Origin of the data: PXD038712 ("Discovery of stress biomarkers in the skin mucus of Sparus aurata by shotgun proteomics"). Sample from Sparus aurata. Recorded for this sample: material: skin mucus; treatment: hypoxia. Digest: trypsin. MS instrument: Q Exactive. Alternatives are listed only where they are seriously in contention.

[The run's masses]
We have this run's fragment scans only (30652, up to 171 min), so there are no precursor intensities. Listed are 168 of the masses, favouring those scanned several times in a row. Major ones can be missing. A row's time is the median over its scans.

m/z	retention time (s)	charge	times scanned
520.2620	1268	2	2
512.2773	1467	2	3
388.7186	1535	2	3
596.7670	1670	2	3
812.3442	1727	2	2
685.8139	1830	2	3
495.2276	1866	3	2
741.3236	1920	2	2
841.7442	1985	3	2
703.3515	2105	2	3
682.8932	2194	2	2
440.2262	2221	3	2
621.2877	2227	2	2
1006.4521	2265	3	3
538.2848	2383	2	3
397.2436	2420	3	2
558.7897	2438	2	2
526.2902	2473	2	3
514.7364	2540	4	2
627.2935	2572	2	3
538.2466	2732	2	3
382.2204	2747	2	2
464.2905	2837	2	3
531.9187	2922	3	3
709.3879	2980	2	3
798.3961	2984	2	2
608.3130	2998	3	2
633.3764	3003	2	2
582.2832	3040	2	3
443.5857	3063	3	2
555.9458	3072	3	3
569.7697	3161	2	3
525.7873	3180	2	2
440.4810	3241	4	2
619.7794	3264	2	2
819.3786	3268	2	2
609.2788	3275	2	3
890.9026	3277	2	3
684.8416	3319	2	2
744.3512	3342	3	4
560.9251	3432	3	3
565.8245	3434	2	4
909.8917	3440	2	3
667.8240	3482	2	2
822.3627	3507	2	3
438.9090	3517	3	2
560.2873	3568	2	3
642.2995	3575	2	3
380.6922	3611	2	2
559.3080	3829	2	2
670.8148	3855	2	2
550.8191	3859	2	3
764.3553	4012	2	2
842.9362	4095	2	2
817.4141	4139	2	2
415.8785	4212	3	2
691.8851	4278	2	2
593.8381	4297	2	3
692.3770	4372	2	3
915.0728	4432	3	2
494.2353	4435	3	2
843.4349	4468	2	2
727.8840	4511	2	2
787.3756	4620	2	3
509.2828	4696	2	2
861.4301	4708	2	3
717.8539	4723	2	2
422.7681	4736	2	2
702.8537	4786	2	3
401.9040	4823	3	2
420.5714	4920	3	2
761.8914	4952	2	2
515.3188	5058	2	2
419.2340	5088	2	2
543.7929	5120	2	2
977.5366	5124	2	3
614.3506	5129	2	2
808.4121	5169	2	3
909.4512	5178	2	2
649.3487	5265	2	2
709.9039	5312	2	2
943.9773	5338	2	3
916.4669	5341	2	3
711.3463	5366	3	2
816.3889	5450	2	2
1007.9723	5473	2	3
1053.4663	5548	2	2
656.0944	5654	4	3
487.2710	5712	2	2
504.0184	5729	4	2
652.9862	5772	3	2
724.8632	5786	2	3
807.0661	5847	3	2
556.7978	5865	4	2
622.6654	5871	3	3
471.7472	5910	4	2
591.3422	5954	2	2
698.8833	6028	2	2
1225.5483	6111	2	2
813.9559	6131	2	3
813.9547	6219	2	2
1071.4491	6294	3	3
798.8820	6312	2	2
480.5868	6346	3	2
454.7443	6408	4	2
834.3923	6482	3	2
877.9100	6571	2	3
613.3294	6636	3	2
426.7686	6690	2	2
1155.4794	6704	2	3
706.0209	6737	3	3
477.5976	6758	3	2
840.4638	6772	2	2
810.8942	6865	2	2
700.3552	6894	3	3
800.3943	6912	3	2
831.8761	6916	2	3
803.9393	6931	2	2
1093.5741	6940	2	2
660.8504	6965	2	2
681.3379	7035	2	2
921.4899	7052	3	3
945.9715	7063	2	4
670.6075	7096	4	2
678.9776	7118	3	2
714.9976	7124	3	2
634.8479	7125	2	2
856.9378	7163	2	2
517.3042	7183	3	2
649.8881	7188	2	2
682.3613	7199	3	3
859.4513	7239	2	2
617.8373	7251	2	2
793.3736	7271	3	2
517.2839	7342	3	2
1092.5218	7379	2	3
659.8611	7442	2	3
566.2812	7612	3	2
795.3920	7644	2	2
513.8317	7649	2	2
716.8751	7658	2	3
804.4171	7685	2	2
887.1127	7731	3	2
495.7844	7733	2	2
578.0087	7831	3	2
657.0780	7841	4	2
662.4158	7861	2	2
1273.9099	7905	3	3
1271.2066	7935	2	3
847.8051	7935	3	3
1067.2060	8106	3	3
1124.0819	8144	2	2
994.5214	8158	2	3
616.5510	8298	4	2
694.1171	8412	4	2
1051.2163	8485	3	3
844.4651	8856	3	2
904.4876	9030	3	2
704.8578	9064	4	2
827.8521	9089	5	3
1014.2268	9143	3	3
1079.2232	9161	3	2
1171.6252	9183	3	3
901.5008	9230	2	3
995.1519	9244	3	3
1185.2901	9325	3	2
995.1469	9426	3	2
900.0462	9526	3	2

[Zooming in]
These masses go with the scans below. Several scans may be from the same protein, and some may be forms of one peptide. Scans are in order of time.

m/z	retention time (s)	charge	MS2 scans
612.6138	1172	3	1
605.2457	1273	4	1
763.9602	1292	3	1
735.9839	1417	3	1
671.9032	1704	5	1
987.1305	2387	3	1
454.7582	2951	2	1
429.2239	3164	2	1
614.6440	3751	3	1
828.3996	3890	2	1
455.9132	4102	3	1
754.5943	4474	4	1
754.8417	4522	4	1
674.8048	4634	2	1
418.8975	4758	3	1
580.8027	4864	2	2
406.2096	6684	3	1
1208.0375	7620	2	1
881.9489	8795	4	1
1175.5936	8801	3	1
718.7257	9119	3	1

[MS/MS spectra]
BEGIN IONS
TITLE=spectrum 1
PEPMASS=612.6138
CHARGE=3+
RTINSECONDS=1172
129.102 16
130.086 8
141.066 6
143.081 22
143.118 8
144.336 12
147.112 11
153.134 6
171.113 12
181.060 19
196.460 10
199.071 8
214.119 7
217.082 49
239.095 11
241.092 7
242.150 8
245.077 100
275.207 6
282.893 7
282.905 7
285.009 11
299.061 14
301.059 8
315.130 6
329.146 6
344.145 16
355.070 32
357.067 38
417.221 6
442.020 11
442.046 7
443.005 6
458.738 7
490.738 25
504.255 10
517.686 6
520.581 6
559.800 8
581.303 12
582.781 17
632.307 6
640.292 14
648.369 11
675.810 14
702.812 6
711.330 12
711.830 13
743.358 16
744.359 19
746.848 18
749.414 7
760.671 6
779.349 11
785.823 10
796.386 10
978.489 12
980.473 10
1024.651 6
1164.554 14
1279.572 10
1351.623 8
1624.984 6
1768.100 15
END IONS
Assignments:
m/z 147.112: y1
m/z 275.207: y2
m/z 648.369: y7
m/z 749.414: y8
m/z 978.489: y10
m/z 1164.554: y12
m/z 582.781: y12++
m/z 1279.572: y13
m/z 640.292: y13++
m/z 675.810: y14++
m/z 711.330: y15++
m/z 746.848: y16++
m/z 796.386: y17++
m/z 245.077: b2
m/z 344.145: b3
m/z 129.102: y1-H2O
m/z 130.086: y1-NH3
m/z 702.812: y15-NH3++
m/z 217.082: a2
m/z 214.119: internal AAA
m/z 242.150: internal VAA
m/z 315.130: internal AADG
m/z 329.146: internal AAAD
m/z 711.830: y15++ isotope
Matches:
* DEVAAADGENDTGSASAKK	0.99
Source protein: DNA-(apurinic or apyrimidinic site) endonuclease (APEX1, A0A671VI81)

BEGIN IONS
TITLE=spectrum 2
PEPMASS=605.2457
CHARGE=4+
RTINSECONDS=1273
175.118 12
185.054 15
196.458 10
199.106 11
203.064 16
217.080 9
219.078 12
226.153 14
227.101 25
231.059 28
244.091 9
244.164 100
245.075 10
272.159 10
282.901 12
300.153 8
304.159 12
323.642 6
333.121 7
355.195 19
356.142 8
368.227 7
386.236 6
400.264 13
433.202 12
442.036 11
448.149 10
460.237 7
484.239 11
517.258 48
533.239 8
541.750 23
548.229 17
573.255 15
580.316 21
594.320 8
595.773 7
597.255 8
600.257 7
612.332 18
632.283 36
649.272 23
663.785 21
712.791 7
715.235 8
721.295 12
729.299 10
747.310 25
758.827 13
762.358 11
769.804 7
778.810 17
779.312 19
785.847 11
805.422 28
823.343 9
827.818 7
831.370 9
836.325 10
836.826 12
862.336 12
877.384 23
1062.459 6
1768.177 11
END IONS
Assignments:
m/z 244.164: y2
m/z 460.237: y4
m/z 517.258: y5
m/z 632.283: y6
m/z 747.310: y7
m/z 862.336: y8
m/z 386.236: b3
m/z 612.332: b5
m/z 355.195: b6++
m/z 484.239: b8++
m/z 541.750: b9++
m/z 663.785: b11++
m/z 721.295: b12++
m/z 778.810: b13++
m/z 836.325: b14++
m/z 226.153: y2-H2O
m/z 729.299: y7-H2O
m/z 368.227: b3-H2O
m/z 594.320: b5-H2O
m/z 533.239: b9-NH3++
m/z 712.791: b12-NH3++
m/z 769.804: b13-H2O++
m/z 827.818: b14-NH3++
m/z 199.106: internal EP-CO
m/z 203.064: internal DD-CO
m/z 217.080: internal SE
m/z 227.101: internal EP
m/z 231.059: internal DD
m/z 245.075: internal ED
m/z 356.142: internal EPE
m/z 715.235: internal PEEDED
m/z 779.312: b13++ isotope
m/z 836.826: b14++ isotope
Matches:
* KKEPEPEEDEDDDDDDGSEPK	0.99
Source protein: Chromodomain helicase DNA binding protein 4a (CHD4, A0A671WNP1)

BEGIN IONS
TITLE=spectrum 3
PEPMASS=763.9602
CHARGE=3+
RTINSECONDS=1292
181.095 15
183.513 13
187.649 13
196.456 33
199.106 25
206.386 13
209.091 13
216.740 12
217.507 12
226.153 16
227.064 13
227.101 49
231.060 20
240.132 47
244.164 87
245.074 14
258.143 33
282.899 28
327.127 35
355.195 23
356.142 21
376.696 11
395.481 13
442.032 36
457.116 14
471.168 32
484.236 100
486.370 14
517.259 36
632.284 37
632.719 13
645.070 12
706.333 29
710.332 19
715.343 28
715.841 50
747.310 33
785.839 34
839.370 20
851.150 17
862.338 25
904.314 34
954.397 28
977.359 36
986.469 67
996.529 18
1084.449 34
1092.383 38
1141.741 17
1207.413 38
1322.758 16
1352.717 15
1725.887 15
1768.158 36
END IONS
Against scan 2, this peptide measures about 128.09 Da lighter. Recurring here: scan 2's y2, y5, y6, y7 and y8. Shifted by that mass: scan 2's b3 to 258.143 (b2 here), b5 to 484.236 (b4 here).
Assignments:
m/z 244.164: y2
m/z 517.259: y5
m/z 632.284: y6
m/z 747.310: y7
m/z 862.338: y8
m/z 977.359: y9
m/z 1092.383: y10
m/z 1207.413: y11
m/z 258.143: b2
m/z 355.195: b3
m/z 484.236: b4
m/z 710.332: b6
m/z 839.370: b7
m/z 954.397: b8
m/z 226.153: y2-H2O
m/z 240.132: b2-H2O
m/z 199.106: internal EP-CO
m/z 209.091: internal EP-H2O
m/z 227.064: internal ED-H2O
m/z 227.101: internal EP
m/z 231.060: internal DD
m/z 245.074: internal ED
m/z 356.142: internal EPE
m/z 471.168: internal PEED
Matches:
* KEPEPEEDEDDDDDDGSEPK	0.99
Source protein: Chromodomain helicase DNA binding protein 4a (CHD4, A0A671WNP1)

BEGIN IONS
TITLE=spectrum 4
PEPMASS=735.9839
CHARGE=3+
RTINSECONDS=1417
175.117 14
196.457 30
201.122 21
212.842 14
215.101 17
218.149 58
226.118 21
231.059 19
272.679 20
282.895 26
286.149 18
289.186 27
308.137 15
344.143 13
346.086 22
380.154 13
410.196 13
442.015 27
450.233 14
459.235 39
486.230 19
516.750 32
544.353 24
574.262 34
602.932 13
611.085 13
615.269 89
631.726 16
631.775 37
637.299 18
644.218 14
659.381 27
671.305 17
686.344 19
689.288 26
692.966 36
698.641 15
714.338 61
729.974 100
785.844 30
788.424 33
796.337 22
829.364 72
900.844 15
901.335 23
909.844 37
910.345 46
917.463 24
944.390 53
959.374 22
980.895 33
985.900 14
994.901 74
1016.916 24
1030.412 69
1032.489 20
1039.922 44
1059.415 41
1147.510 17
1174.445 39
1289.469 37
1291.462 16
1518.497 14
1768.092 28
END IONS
Assignments:
m/z 218.149: y2
m/z 289.186: y3
m/z 544.353: y5
m/z 272.679: y5++
m/z 659.381: y6
m/z 788.424: y7
m/z 917.463: y8
m/z 459.235: y8++
m/z 1032.489: y9
m/z 516.750: y9++
m/z 1147.510: y10
m/z 574.262: y10++
m/z 631.775: y11++
m/z 689.288: y12++
m/z 796.337: y14++
m/z 692.966: y18+++
m/z 286.149: b2
m/z 486.230: b4
m/z 615.269: b5
m/z 308.137: b5++
m/z 714.338: b6
m/z 829.364: b7
m/z 944.390: b8
m/z 1059.415: b9
m/z 1174.445: b10
m/z 1289.469: b11
m/z 909.844: b15++
m/z 959.374: b16++
m/z 994.901: b17++
m/z 1030.412: b18++
m/z 201.122: y2-NH3
m/z 450.233: y8-H2O++
m/z 900.844: b15-H2O++
m/z 901.335: b15-NH3++
m/z 686.344: a6
m/z 729.974: precursor-H2O+++
m/z 215.101: internal VD
m/z 231.059: internal DD
m/z 344.143: internal EVD
m/z 346.086: internal DDD
m/z 910.345: b15++ isotope
Matches:
* EREAEVDDDDDEEDRVAAK	0.90
* REEAEVDDDDDEEDRVAAK	0.05
These differ by one swap of neighbours.
Source protein: Ubiquitin carboxyl-terminal hydrolase 39 (USP39, A0A671UVL9)

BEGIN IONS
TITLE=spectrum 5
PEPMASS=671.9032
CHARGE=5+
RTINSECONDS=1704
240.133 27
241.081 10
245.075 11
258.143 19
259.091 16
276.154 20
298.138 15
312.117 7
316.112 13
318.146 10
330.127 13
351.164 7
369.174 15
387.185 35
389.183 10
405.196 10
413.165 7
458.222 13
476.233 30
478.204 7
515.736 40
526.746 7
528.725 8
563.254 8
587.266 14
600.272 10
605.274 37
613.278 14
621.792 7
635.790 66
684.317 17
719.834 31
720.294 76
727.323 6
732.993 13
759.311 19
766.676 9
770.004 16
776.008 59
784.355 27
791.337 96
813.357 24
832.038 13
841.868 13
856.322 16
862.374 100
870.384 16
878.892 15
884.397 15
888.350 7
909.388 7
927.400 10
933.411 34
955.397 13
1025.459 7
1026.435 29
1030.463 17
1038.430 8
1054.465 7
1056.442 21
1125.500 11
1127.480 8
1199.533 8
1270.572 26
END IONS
Assignments: nothing assigned
Matches: unknown

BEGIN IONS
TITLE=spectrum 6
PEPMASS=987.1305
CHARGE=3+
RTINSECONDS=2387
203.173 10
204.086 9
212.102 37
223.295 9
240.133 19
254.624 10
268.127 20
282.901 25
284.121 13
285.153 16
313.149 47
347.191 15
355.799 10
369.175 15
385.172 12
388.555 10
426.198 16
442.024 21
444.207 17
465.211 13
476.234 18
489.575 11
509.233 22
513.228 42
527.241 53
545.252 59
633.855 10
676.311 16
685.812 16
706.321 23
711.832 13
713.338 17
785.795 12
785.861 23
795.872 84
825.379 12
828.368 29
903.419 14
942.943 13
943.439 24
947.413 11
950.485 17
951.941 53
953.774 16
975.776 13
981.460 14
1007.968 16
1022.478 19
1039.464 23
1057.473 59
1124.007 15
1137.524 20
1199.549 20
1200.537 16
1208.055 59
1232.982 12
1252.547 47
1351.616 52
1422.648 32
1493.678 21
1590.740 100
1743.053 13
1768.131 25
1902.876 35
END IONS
Assignments:
m/z 347.191: y3
m/z 476.234: y4
m/z 706.321: y6
m/z 1137.524: y10
m/z 1252.547: y11
m/z 1351.616: y12
m/z 676.311: y12++
m/z 1422.648: y13
m/z 711.832: y13++
m/z 1493.678: y14
m/z 1590.740: y15
m/z 795.872: y15++
m/z 903.419: y17++
m/z 1902.876: y18
m/z 951.941: y18++
m/z 1124.007: y21++
m/z 1208.055: y23++
m/z 444.207: b5
m/z 545.252: b6
m/z 713.338: b8
m/z 828.368: b9
m/z 1057.473: b11
m/z 942.943: y18-H2O++
m/z 943.439: y18-NH3++
m/z 1199.549: y23-NH3++
m/z 268.127: b3-H2O
m/z 369.175: b4-H2O
m/z 426.198: b5-H2O
m/z 527.241: b6-H2O
m/z 1039.464: b11-H2O
m/z 212.102: internal PN
m/z 240.133: internal PAA
m/z 284.121: internal PAD
m/z 313.149: internal PNT
m/z 385.172: internal TPAD
m/z 513.228: internal PADTQ
Matches:
* TPSTGTPADTQPNTPAAVDDSTKTEEAEK	0.95
Source protein: Chromodomain helicase DNA binding protein 4a (CHD4, A0A671WNP1)

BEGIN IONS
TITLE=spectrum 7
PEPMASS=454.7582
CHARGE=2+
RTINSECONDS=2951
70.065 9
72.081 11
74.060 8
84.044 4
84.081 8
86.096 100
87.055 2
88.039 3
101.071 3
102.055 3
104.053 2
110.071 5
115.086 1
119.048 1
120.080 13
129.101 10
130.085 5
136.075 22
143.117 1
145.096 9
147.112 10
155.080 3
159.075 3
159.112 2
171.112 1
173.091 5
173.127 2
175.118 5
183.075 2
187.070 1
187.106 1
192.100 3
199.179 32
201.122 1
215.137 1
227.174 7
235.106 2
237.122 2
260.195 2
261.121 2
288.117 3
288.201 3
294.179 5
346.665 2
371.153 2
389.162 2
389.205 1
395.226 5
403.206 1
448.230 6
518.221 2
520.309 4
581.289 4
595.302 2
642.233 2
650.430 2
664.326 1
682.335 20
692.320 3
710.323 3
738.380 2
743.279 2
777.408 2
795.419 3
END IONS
Assignments:
m/z 147.112: y1
m/z 294.179: y2
m/z 395.226: y3
m/z 581.289: y5
m/z 682.335: y6
m/z 795.419: y7
m/z 227.174: b2
m/z 129.101: y1-H2O
m/z 130.085: y1-NH3
m/z 664.326: y6-H2O
m/z 777.408: y7-H2O
m/z 389.205: y7-H2O++
m/z 199.179: a2
m/z 159.075: internal TG
m/z 187.070: internal GE
m/z 215.137: internal LT
m/z 288.117: internal TGE
m/z 389.162: internal TGET
m/z 74.060: immonium T
m/z 84.044: immonium E-H2O
m/z 84.081: immonium K-NH3
m/z 86.096: immonium L/I
m/z 102.055: immonium E
m/z 120.080: immonium F
Matches:
* LLTGETFK	0.99
Source protein: Glutathione peroxidase 1-like (GPX1, A0ACD6B6X8)

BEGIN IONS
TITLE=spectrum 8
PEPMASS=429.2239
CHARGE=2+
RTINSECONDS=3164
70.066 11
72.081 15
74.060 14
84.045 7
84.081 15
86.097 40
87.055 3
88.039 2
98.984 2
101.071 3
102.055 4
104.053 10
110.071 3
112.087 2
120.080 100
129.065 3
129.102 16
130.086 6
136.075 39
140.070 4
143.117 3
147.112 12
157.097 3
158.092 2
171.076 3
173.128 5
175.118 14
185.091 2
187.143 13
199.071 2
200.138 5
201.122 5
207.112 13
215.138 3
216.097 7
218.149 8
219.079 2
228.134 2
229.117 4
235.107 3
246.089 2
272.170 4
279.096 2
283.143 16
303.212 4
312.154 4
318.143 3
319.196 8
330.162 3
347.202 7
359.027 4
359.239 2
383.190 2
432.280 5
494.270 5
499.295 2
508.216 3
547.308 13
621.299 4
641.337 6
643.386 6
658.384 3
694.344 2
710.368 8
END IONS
Assignments:
m/z 147.112: y1
m/z 218.149: y2
m/z 319.196: y3
m/z 432.280: y4
m/z 547.308: y5
m/z 710.368: y6
m/z 129.102: y1-H2O
m/z 130.086: y1-NH3
m/z 200.138: y2-H2O
m/z 201.122: y2-NH3
m/z 283.143: a2
m/z 187.143: internal LT-CO
m/z 215.138: internal LT
m/z 229.117: internal DL
m/z 279.096: internal YD
m/z 312.154: internal DLT-H2O
m/z 330.162: internal DLT
m/z 74.060: immonium T
m/z 84.081: immonium K-NH3
m/z 86.097: immonium L/I
m/z 88.039: immonium D
m/z 120.080: immonium F
m/z 136.075: immonium Y
Matches:
* FYDLTAK	0.99
Source protein: Glutathione peroxidase 1-like (GPX1, A0ACD6B6X8)

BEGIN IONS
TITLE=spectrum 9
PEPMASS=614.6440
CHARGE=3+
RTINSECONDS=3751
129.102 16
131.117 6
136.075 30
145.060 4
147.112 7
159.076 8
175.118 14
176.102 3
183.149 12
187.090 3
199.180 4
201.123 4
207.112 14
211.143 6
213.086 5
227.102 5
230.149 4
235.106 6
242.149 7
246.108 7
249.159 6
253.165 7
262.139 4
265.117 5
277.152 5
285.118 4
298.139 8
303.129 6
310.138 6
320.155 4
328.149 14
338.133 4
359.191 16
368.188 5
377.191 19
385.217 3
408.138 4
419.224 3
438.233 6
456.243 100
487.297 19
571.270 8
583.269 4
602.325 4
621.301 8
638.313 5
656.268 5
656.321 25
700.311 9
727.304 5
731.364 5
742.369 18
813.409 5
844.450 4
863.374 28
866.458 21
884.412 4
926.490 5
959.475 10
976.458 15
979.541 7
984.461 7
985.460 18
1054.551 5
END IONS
Assignments:
m/z 147.112: y1
m/z 262.139: y2
m/z 571.270: y5
m/z 700.311: y6
m/z 863.374: y7
m/z 976.458: y8
m/z 230.149: b2
m/z 359.191: b3
m/z 456.243: b4
m/z 656.321: b6
m/z 377.191: b7++
m/z 866.458: b8
m/z 979.541: b9
m/z 742.369: b13++
m/z 129.102: y1-H2O
m/z 438.233: b4-H2O
m/z 638.313: b6-H2O
m/z 320.155: b6-NH3++
m/z 368.188: b7-H2O++
m/z 183.149: internal PI-CO
m/z 211.143: internal PI
m/z 213.086: internal DP
m/z 227.102: internal EP
m/z 249.159: internal LY-CO
m/z 277.152: internal LY
m/z 298.139: internal PEA
m/z 310.138: internal DPP
m/z 408.138: internal YED
m/z 136.075: immonium Y
Matches:
* TKEPEAPILYEDPPDK	0.99
Source protein: DNA-(apurinic or apyrimidinic site) endonuclease (APEX1, A0A671VI81)
Probably mixed in: IRDLEDALQR, charge 2, m/z 614.84; its peaks: y1 175.118, b3 385.217, y4 487.297, y5 602.325, y6 731.364, b7 813.409, y7 844.450, b8 926.490, y8 959.475, b9 1054.551

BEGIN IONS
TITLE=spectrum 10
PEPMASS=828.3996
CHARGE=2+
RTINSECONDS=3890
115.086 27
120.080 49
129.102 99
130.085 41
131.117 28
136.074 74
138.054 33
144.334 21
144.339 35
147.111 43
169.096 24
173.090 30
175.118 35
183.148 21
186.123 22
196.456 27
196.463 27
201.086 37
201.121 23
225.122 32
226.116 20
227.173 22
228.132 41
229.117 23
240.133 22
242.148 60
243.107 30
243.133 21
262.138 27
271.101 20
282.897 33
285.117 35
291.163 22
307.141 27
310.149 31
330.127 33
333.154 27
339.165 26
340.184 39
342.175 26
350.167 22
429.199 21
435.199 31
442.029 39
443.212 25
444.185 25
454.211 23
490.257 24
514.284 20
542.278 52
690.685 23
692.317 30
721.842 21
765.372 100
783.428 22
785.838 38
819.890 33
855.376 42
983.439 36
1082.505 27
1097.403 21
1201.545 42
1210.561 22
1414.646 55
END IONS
Assignments:
m/z 147.111: y1
m/z 291.163: y3
m/z 490.257: y5
m/z 692.317: y7
m/z 855.376: y8
m/z 983.439: y9
m/z 1082.505: y10
m/z 1210.561: y11
m/z 1414.646: y13
m/z 242.148: b2
m/z 129.102: y1-H2O
m/z 130.085: y1-NH3
m/z 186.123: y2-H2O
m/z 225.122: b2-NH3
m/z 819.890: precursor-NH3++
m/z 333.154: internal QGF
m/z 120.080: immonium F
m/z 136.074: immonium Y
Matches:
* IQGFQVQYSDAQSGK	0.90
Source protein: Double-stranded RNA-binding protein Staufen homolog 2 (STAU2, A0A671XKQ2)

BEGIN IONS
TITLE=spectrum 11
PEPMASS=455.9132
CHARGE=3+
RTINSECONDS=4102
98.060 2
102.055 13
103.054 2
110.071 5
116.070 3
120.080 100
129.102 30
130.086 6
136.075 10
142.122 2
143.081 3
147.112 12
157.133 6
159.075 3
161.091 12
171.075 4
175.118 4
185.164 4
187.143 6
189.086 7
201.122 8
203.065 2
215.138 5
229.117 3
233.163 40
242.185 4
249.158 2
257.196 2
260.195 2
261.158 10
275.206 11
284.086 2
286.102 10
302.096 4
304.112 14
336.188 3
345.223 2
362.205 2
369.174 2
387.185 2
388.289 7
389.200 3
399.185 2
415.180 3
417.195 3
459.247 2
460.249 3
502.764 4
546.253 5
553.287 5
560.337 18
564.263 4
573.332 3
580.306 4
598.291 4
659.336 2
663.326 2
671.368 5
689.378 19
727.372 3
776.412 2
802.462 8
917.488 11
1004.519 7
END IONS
Assignments:
m/z 147.112: y1
m/z 275.206: y2
m/z 388.289: y3
m/z 560.337: y5
m/z 689.378: y6
m/z 802.462: y7
m/z 917.488: y8
m/z 459.247: y8++
m/z 1004.519: y9
m/z 502.764: y9++
m/z 553.287: y10++
m/z 261.158: b2
m/z 362.205: b3
m/z 564.263: b5
m/z 129.102: y1-H2O
m/z 130.086: y1-NH3
m/z 257.196: y2-H2O
m/z 671.368: y6-H2O
m/z 336.188: y6-H2O++
m/z 546.253: b5-H2O
m/z 659.336: b6-H2O
m/z 233.163: a2
m/z 161.091: internal TS-CO
m/z 171.075: internal TS-H2O
m/z 187.143: internal LT-CO
m/z 189.086: internal TS
m/z 201.122: internal DI-CO
m/z 203.065: internal SD
m/z 215.138: internal LT
m/z 229.117: internal DI
m/z 242.185: internal IK
m/z 284.086: internal EGD-H2O
m/z 286.102: internal TSD-H2O
m/z 302.096: internal EGD
m/z 304.112: internal TSD
m/z 415.180: internal DIEG
m/z 417.195: internal LTSD
m/z 102.055: immonium E
m/z 120.080: immonium F
Matches:
* FLTSDIEGDIKK	0.99
Source protein: Glutathione peroxidase 1-like (GPX1, A0ACD6B6X8)

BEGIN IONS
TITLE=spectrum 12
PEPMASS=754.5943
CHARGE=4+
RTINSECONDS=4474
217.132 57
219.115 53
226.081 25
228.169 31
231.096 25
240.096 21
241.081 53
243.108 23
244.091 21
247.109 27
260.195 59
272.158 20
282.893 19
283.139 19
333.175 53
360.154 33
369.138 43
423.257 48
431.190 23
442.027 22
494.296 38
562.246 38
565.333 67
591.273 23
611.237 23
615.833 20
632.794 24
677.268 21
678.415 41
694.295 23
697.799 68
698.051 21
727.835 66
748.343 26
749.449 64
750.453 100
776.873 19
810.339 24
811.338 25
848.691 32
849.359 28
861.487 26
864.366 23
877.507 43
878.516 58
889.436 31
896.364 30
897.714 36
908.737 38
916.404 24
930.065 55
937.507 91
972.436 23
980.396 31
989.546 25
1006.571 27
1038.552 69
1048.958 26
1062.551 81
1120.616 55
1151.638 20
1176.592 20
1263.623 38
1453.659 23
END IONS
Assignments:
m/z 333.175: y3
m/z 562.246: y6
m/z 677.268: y7
m/z 980.396: y10
m/z 694.295: y14++
m/z 896.364: y18++
m/z 848.691: y25+++
m/z 897.714: y26+++
m/z 930.065: y27+++
m/z 697.799: y27++++
m/z 228.169: b2
m/z 864.366: y18-CH4SO++
m/z 698.051: y27++++ isotope
Matches:
* KVPFDASTLHQSDAMAAQHGM(+15.99)VDGGDGEK	0.90
Source protein: Gelsolin (GSN, A0A671U3D8)
Probably mixed in: EEQNQQAIAAYLK, charge 2, m/z 753.39; its peaks: y2 260.195, y3 423.257, y4 494.296, y5 565.333, y6 678.415, y7 749.449, y8 877.507

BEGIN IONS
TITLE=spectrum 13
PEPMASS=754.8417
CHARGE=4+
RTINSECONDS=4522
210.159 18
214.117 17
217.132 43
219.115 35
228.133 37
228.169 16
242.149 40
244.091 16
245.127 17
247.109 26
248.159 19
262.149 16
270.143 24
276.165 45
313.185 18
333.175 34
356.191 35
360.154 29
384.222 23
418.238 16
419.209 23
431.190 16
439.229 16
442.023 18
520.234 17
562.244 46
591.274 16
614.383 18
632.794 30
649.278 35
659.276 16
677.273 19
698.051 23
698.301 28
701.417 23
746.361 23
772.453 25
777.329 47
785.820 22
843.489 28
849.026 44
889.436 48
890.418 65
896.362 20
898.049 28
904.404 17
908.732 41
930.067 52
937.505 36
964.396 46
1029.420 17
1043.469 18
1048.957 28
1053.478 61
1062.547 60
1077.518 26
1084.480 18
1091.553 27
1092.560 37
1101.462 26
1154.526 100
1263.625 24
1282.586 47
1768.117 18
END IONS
Against scan 12, the neutral mass is about 0.99 Da heavier. Recurring here: that scan's b2, y3, y6, y7 and y18++. Shifted by that mass, divided by the ion's charge: scan 12's y25+++ to 849.026, y26+++ to 898.049, y27++++ to 698.051.
Assignments:
m/z 333.175: y3
m/z 562.244: y6
m/z 677.273: y7
m/z 964.396: y10
m/z 1101.462: y11
m/z 896.362: y18++
m/z 1029.420: y20++
m/z 849.026: y25+++
m/z 898.049: y26+++
m/z 698.051: y27++++
m/z 228.169: b2
m/z 659.276: y7-H2O
m/z 210.159: b2-H2O
m/z 228.133: b4-NH3++
m/z 698.301: y27++++ isotope
Matches:
* KVPFDASTLHQ(+0.98)SDAM(+15.99)AAQHGMVDGGDGEK	0.55
* KVPFDASTLHQSDAM(+15.99)AAQHGMVDGGDGEK with an M+1 precursor	0.20
* KVPFDASTLHQSDAM(+15.99)AAQ(+0.98)HGMVDGGDGEK	0.05
Source protein: Gelsolin (GSN, A0A671U3D8)

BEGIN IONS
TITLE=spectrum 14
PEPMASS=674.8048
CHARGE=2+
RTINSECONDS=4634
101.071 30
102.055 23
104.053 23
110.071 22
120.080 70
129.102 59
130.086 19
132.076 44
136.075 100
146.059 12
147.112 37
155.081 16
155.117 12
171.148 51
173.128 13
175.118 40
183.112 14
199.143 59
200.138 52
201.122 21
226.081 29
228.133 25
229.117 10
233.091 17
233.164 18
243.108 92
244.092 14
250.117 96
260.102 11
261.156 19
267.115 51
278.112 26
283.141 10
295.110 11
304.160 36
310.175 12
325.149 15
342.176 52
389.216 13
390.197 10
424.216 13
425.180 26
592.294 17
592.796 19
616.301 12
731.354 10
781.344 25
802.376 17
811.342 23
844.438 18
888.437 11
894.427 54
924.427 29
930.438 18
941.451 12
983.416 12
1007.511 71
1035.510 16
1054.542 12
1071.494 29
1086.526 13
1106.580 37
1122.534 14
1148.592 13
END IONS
Assignments:
m/z 147.112: y1
m/z 310.175: y2
m/z 424.216: y3
m/z 811.342: y6
m/z 924.427: y7
m/z 1071.494: y8
m/z 278.112: b2
m/z 425.180: b3
m/z 129.102: y1-H2O
m/z 130.086: y1-NH3
m/z 260.102: b2-H2O
m/z 250.117: a2
m/z 102.055: immonium E
m/z 120.080: immonium F
m/z 136.075: immonium Y
Matches:
* NYFLEEENYK	0.99
Source protein: Ubiquitin carboxyl-terminal hydrolase 39 (USP39, A0A671UVL9)
Probably mixed in: VVIFQQEIENK, charge 2, m/z 673.87; its peaks: b2 199.143, y2 261.156, y3 390.197, y7 888.437, y8 1035.510, y9 1148.592

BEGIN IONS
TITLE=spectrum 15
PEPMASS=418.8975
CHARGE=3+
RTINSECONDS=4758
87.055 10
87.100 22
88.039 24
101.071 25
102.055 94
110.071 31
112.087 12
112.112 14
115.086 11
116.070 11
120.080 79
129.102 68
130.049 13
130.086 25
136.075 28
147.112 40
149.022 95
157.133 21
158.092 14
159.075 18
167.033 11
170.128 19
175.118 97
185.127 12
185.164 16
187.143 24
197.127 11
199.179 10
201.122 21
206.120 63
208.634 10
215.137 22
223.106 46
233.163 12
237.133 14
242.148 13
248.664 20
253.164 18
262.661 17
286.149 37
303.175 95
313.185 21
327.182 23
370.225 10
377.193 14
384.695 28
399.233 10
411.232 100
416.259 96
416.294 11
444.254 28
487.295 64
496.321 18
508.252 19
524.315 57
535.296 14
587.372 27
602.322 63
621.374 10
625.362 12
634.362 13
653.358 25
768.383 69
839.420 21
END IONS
Assignments:
m/z 175.118: y1
m/z 416.259: y3
m/z 208.634: y3++
m/z 487.295: y4
m/z 768.383: b6
m/z 384.695: b6++
m/z 839.420: b7
m/z 158.092: y1-NH3
m/z 399.233: y3-NH3
m/z 197.127: a2
m/z 313.185: internal AQL
m/z 101.071: immonium Q
m/z 112.087: immonium R-NH3
Matches:
* (-17.03)-QLARRC(+57.02)AQLR	0.60
Source protein: Gem-associated protein 2 (gemin2, A0A671XAD4), if the peptide is right

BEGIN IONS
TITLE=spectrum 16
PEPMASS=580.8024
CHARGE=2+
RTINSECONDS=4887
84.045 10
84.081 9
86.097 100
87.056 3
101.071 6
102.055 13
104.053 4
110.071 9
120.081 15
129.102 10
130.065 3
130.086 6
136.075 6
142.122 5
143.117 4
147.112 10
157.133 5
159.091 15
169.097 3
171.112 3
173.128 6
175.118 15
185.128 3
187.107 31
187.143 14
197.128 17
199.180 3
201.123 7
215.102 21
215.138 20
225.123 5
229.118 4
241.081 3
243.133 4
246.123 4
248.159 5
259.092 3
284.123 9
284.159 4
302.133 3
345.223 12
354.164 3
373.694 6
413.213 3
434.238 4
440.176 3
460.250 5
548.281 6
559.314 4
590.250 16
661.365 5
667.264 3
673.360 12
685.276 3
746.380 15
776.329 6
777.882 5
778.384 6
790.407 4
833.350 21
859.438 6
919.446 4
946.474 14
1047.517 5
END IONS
Assignments:
m/z 175.118: y1
m/z 345.223: y3
m/z 460.250: y4
m/z 559.314: y5
m/z 673.360: y6
m/z 859.438: y7
m/z 946.474: y8
m/z 1047.517: y9
m/z 215.138: b2
m/z 197.128: b2-H2O
m/z 284.159: b3-H2O
m/z 187.143: a2
m/z 143.117: internal GL-CO
m/z 171.112: internal GL
m/z 187.107: internal VD-CO
m/z 215.102: internal VD
m/z 86.097: immonium L/I
m/z 87.056: immonium N
m/z 159.091: immonium W
Matches:
* ITSWNVDGLR	0.90
Source protein: DNA-(apurinic or apyrimidinic site) endonuclease (APEX1, A0A671VI81)

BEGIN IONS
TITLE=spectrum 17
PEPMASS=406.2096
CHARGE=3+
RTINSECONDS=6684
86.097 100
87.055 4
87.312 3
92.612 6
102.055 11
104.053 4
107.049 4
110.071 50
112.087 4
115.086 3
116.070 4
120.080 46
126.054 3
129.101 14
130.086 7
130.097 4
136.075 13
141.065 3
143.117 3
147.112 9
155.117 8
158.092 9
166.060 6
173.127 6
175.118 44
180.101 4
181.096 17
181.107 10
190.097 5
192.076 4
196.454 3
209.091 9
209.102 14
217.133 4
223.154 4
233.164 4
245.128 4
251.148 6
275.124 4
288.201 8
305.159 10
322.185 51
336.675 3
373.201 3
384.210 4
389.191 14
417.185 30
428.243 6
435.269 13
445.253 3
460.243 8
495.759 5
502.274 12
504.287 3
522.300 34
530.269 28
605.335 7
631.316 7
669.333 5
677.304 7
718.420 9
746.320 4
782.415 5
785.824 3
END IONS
Assignments:
m/z 175.118: y1
m/z 322.185: y2
m/z 435.269: y3
m/z 522.300: y4
m/z 669.333: y5
m/z 782.415: y6
m/z 460.243: y7++
m/z 495.759: y8++
m/z 158.092: y1-NH3
m/z 305.159: y2-NH3
m/z 504.287: y4-H2O
m/z 605.335: y5-CH4SO
m/z 718.420: y6-CH4SO
m/z 428.243: y7-CH4SO++
m/z 209.091: b2-H2O
m/z 417.185: b4-H2O
m/z 530.269: b5-H2O
m/z 631.316: b6-CH4SO
m/z 677.304: b6-H2O
m/z 102.055: a1
m/z 181.107: internal AH-CO
m/z 209.102: internal AH
m/z 223.154: internal HL-CO
m/z 251.148: internal HL
m/z 86.097: immonium L/I
m/z 104.053: immonium M
m/z 110.071: immonium H
m/z 112.087: immonium R-NH3
m/z 120.080: immonium F
Matches:
* EPAHLM(+15.99)SLFR	0.99
Source protein: Gelsolin (GSN, A0A671U3D8)

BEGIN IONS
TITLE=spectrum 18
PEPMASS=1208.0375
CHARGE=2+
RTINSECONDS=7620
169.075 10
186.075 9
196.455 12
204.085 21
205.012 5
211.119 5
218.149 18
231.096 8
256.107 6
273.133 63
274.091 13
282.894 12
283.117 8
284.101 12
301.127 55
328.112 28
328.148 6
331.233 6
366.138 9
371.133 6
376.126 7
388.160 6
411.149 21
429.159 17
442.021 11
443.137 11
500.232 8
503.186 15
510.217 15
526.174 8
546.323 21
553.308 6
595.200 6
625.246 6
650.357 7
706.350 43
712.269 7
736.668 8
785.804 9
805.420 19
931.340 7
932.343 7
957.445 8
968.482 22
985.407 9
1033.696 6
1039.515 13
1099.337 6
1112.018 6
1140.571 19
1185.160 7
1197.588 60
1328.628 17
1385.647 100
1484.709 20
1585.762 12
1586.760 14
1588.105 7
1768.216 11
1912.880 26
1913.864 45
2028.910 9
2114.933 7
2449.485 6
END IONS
Assignments:
m/z 218.149: y2
m/z 331.233: y3
m/z 546.323: y5
m/z 706.350: y6
m/z 805.420: y7
m/z 968.482: y8
m/z 1039.515: y9
m/z 1140.571: y10
m/z 1197.588: y11
m/z 1328.628: y12
m/z 1385.647: y13
m/z 1484.709: y14
m/z 1585.762: y15
m/z 1912.880: y18
m/z 2114.933: y20
m/z 301.127: b2
m/z 388.160: b3
m/z 503.186: b4
m/z 931.340: b8
m/z 283.117: b2-H2O
m/z 284.101: b2-NH3
m/z 371.133: b3-NH3
m/z 273.133: a2
m/z 328.112: internal DPD
m/z 376.126: internal C(+57.02)SQ
m/z 429.159: internal PDDT
m/z 443.137: internal DPDD
m/z 932.343: b8 isotope
m/z 1586.760: y15 isotope
Matches:
* NWSDPDDTVGMGTAYVC(+57.02)SQIAK	0.99
Source protein: Gelsolin (GSN, A0A671U3D8)

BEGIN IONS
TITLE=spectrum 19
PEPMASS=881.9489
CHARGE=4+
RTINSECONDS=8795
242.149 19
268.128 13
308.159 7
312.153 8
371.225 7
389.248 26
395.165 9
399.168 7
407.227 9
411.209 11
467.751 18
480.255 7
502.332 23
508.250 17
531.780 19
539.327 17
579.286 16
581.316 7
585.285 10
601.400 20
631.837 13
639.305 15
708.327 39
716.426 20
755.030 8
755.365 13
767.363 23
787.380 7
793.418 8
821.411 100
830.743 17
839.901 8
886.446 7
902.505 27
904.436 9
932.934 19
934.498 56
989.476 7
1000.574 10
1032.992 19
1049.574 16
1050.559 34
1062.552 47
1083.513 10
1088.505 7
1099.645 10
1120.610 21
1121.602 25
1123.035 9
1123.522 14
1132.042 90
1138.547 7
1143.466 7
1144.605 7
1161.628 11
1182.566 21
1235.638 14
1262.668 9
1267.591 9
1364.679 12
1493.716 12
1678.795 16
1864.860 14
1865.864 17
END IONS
Assignments:
m/z 389.248: y4
m/z 502.332: y5
m/z 601.400: y6
m/z 716.426: y7
m/z 902.505: y8
m/z 1049.574: y9
m/z 1120.610: y10
m/z 1235.638: y11
m/z 1364.679: y12
m/z 1493.716: y13
m/z 1678.795: y15
m/z 839.901: y15++
m/z 1864.860: y17
m/z 932.934: y17++
m/z 989.476: y18++
m/z 1032.992: y19++
m/z 1083.513: y20++
m/z 1132.042: y21++
m/z 755.030: y21+++
m/z 1182.566: y22++
m/z 395.165: b4
m/z 508.250: b5
m/z 579.286: b6
m/z 708.327: b7
m/z 821.411: b8
m/z 411.209: b8++
m/z 934.498: b9
m/z 467.751: b9++
m/z 1062.552: b10
m/z 531.780: b10++
m/z 1161.628: b11
m/z 581.316: b11++
m/z 1262.668: b12
m/z 631.837: b12++
m/z 1123.035: y21-H2O++
m/z 1123.522: y21-NH3++
m/z 480.255: a5
m/z 793.418: a8
m/z 242.149: internal LQ
m/z 585.285: internal PTSLGE
m/z 755.365: y21+++ isotope
m/z 1865.864: y17 isotope
Matches:
* GAEHLAELLQVTPTSLGEGQEEDAFWDVLGGKK	0.90
Source protein: Gelsolin (GSN, A0A671U3D8)

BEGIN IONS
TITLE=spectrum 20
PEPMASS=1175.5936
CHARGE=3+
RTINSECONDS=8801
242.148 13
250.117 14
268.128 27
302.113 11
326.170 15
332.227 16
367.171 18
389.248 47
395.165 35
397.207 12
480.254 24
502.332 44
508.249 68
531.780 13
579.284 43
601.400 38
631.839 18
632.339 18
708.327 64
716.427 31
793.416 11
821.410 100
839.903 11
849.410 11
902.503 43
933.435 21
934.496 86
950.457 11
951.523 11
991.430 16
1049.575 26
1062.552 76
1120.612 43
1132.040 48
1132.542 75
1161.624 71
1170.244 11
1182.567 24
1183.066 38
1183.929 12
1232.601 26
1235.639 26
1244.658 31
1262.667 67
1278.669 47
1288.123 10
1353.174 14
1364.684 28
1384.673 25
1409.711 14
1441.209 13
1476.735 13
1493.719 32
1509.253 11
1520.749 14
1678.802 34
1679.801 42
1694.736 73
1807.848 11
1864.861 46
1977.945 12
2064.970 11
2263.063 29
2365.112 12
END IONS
Same neutral mass as scan 19, at another charge and at about the same time. Shared peaks include that scan's y11, y12, y13, y15, y15++, y17, y21++ and y22++.
Assignments:
m/z 332.227: y3
m/z 389.248: y4
m/z 502.332: y5
m/z 601.400: y6
m/z 716.427: y7
m/z 902.503: y8
m/z 1049.575: y9
m/z 1120.612: y10
m/z 1235.639: y11
m/z 1364.684: y12
m/z 1493.719: y13
m/z 1678.802: y15
m/z 839.903: y15++
m/z 1807.848: y16
m/z 1864.861: y17
m/z 1977.945: y18
m/z 2064.970: y19
m/z 2263.063: y21
m/z 1132.040: y21++
m/z 1182.567: y22++
m/z 1509.253: y28++
m/z 395.165: b4
m/z 508.249: b5
m/z 579.284: b6
m/z 708.327: b7
m/z 821.410: b8
m/z 934.496: b9
m/z 1062.552: b10
m/z 531.780: b10++
m/z 1161.624: b11
m/z 1262.667: b12
m/z 631.839: b12++
m/z 1244.658: b12-H2O
m/z 367.171: a4
m/z 480.254: a5
m/z 793.416: a8
m/z 242.148: internal LQ
m/z 302.113: internal WD
m/z 632.339: b12++ isotope
m/z 1132.542: y21++ isotope
m/z 1183.066: y22++ isotope
m/z 1679.801: y15 isotope
Matches:
* GAEHLAELLQVTPTSLGEGQEEDAFWDVLGGKK	0.99
Source protein: Gelsolin (GSN, A0A671U3D8)

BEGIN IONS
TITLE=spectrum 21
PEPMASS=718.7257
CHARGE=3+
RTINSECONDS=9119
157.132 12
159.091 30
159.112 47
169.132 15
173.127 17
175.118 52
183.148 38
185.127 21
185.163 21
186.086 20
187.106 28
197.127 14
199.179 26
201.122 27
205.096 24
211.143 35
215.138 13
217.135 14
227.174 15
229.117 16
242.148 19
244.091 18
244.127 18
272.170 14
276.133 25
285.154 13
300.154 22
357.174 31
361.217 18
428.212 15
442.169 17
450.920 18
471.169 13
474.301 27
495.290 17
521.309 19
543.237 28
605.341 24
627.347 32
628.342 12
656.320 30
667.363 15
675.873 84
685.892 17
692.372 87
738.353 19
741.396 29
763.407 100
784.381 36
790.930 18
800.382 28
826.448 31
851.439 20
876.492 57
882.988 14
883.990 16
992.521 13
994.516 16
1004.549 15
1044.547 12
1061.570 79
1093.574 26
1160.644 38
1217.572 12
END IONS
Assignments:
m/z 175.118: y1
m/z 361.217: y3
m/z 474.301: y4
m/z 605.341: y5
m/z 692.372: y6
m/z 763.407: y7
m/z 876.492: y8
m/z 1004.549: y9
m/z 1061.570: y10
m/z 1160.644: y11
m/z 685.892: y13++
m/z 300.154: b3
m/z 428.212: b4
m/z 543.237: b5
m/z 656.320: b6
m/z 784.381: b7
m/z 994.516: b9
m/z 1093.574: b10
m/z 1044.547: y10-NH3
m/z 157.132: internal LA-CO
m/z 159.112: internal VS-CO
m/z 183.148: internal PL-CO
m/z 185.127: internal LA
m/z 186.086: internal GQ
m/z 187.106: internal VS
m/z 201.122: internal DI-CO
m/z 211.143: internal PL
m/z 229.117: internal DI
m/z 242.148: internal IQ
m/z 244.091: internal QD
m/z 285.154: internal VGQ
m/z 357.174: internal DIQ
m/z 495.290: internal PLVGQ
Matches:
* ADIQDLQPLVGQLASMLVSR	0.99
Source protein: Nucleolar protein 11 (NOL11, A0A671UDZ2)

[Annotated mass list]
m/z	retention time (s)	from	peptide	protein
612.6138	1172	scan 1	DEVAAADGENDTGSASAKK	APEX1
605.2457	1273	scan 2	KKEPEPEEDEDDDDDDGSEPK	CHD4
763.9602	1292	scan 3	KEPEPEEDEDDDDDDGSEPK	CHD4
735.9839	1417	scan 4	EREAEVDDDDDEEDRVAAK	USP39
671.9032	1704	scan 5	unknown	-
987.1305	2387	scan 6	TPSTGTPADTQPNTPAAVDDSTKTEEAEK	CHD4
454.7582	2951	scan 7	LLTGETFK	GPX1
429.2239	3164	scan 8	FYDLTAK	GPX1
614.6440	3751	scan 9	TKEPEAPILYEDPPDK	APEX1
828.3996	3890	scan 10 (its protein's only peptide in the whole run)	IQGFQVQYSDAQSGK	STAU2 (rests on one peptide)
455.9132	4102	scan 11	FLTSDIEGDIKK	GPX1
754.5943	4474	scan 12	KVPFDASTLHQSDAMAAQHGM(+15.99)VDGGDGEK	GSN
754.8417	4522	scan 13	KVPFDASTLHQ(+0.98)SDAM(+15.99)AAQHGMVDGGDGEK (modification uncertain)	GSN
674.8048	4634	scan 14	NYFLEEENYK	USP39
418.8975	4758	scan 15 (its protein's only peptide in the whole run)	(-17.03)-QLARRC(+57.02)AQLR (uncertain)	gemin2, if the peptide is right (rests on one peptide)
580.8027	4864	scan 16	ITSWNVDGLR	APEX1
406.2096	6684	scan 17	EPAHLM(+15.99)SLFR	GSN
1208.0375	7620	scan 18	NWSDPDDTVGMGTAYVC(+57.02)SQIAK	GSN
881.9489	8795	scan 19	GAEHLAELLQVTPTSLGEGQEEDAFWDVLGGKK	GSN
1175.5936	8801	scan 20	GAEHLAELLQVTPTSLGEGQEEDAFWDVLGGKK	GSN
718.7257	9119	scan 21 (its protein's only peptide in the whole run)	ADIQDLQPLVGQLASMLVSR	NOL11 (rests on one peptide)

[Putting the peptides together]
- Scans 1, 9 and 16: 3 peptides of DNA-(apurinic or apyrimidinic site) endonuclease (APEX1, A0A671VI81). These scans cover residues 67-85, 89-104 and 117-126 of its 370 residues.
- Scans 2, 3 and 6: 3 peptides of Chromodomain helicase DNA binding protein 4a (CHD4, A0A671WNP1). These scans cover residues 125-145 and 1535-1563 of its 1936 residues.
- Scans 4 and 14: 2 peptides of Ubiquitin carboxyl-terminal hydrolase 39 (USP39, A0A671UVL9). These scans cover residues 8-26 and 187-196 of its 501 residues.
- Scans 7, 8 and 11: 3 peptides of Glutathione peroxidase 1-like (GPX1, A0ACD6B6X8). These scans cover residues 4-18 and 170-181 of its 187 residues.
- Scans 12, 13, 17, 18, 19 and 20: 4 peptides of Gelsolin (GSN, A0A671U3D8). These scans cover residues 400-421, 424-452, 536-545 and 622-654 of its 784 residues.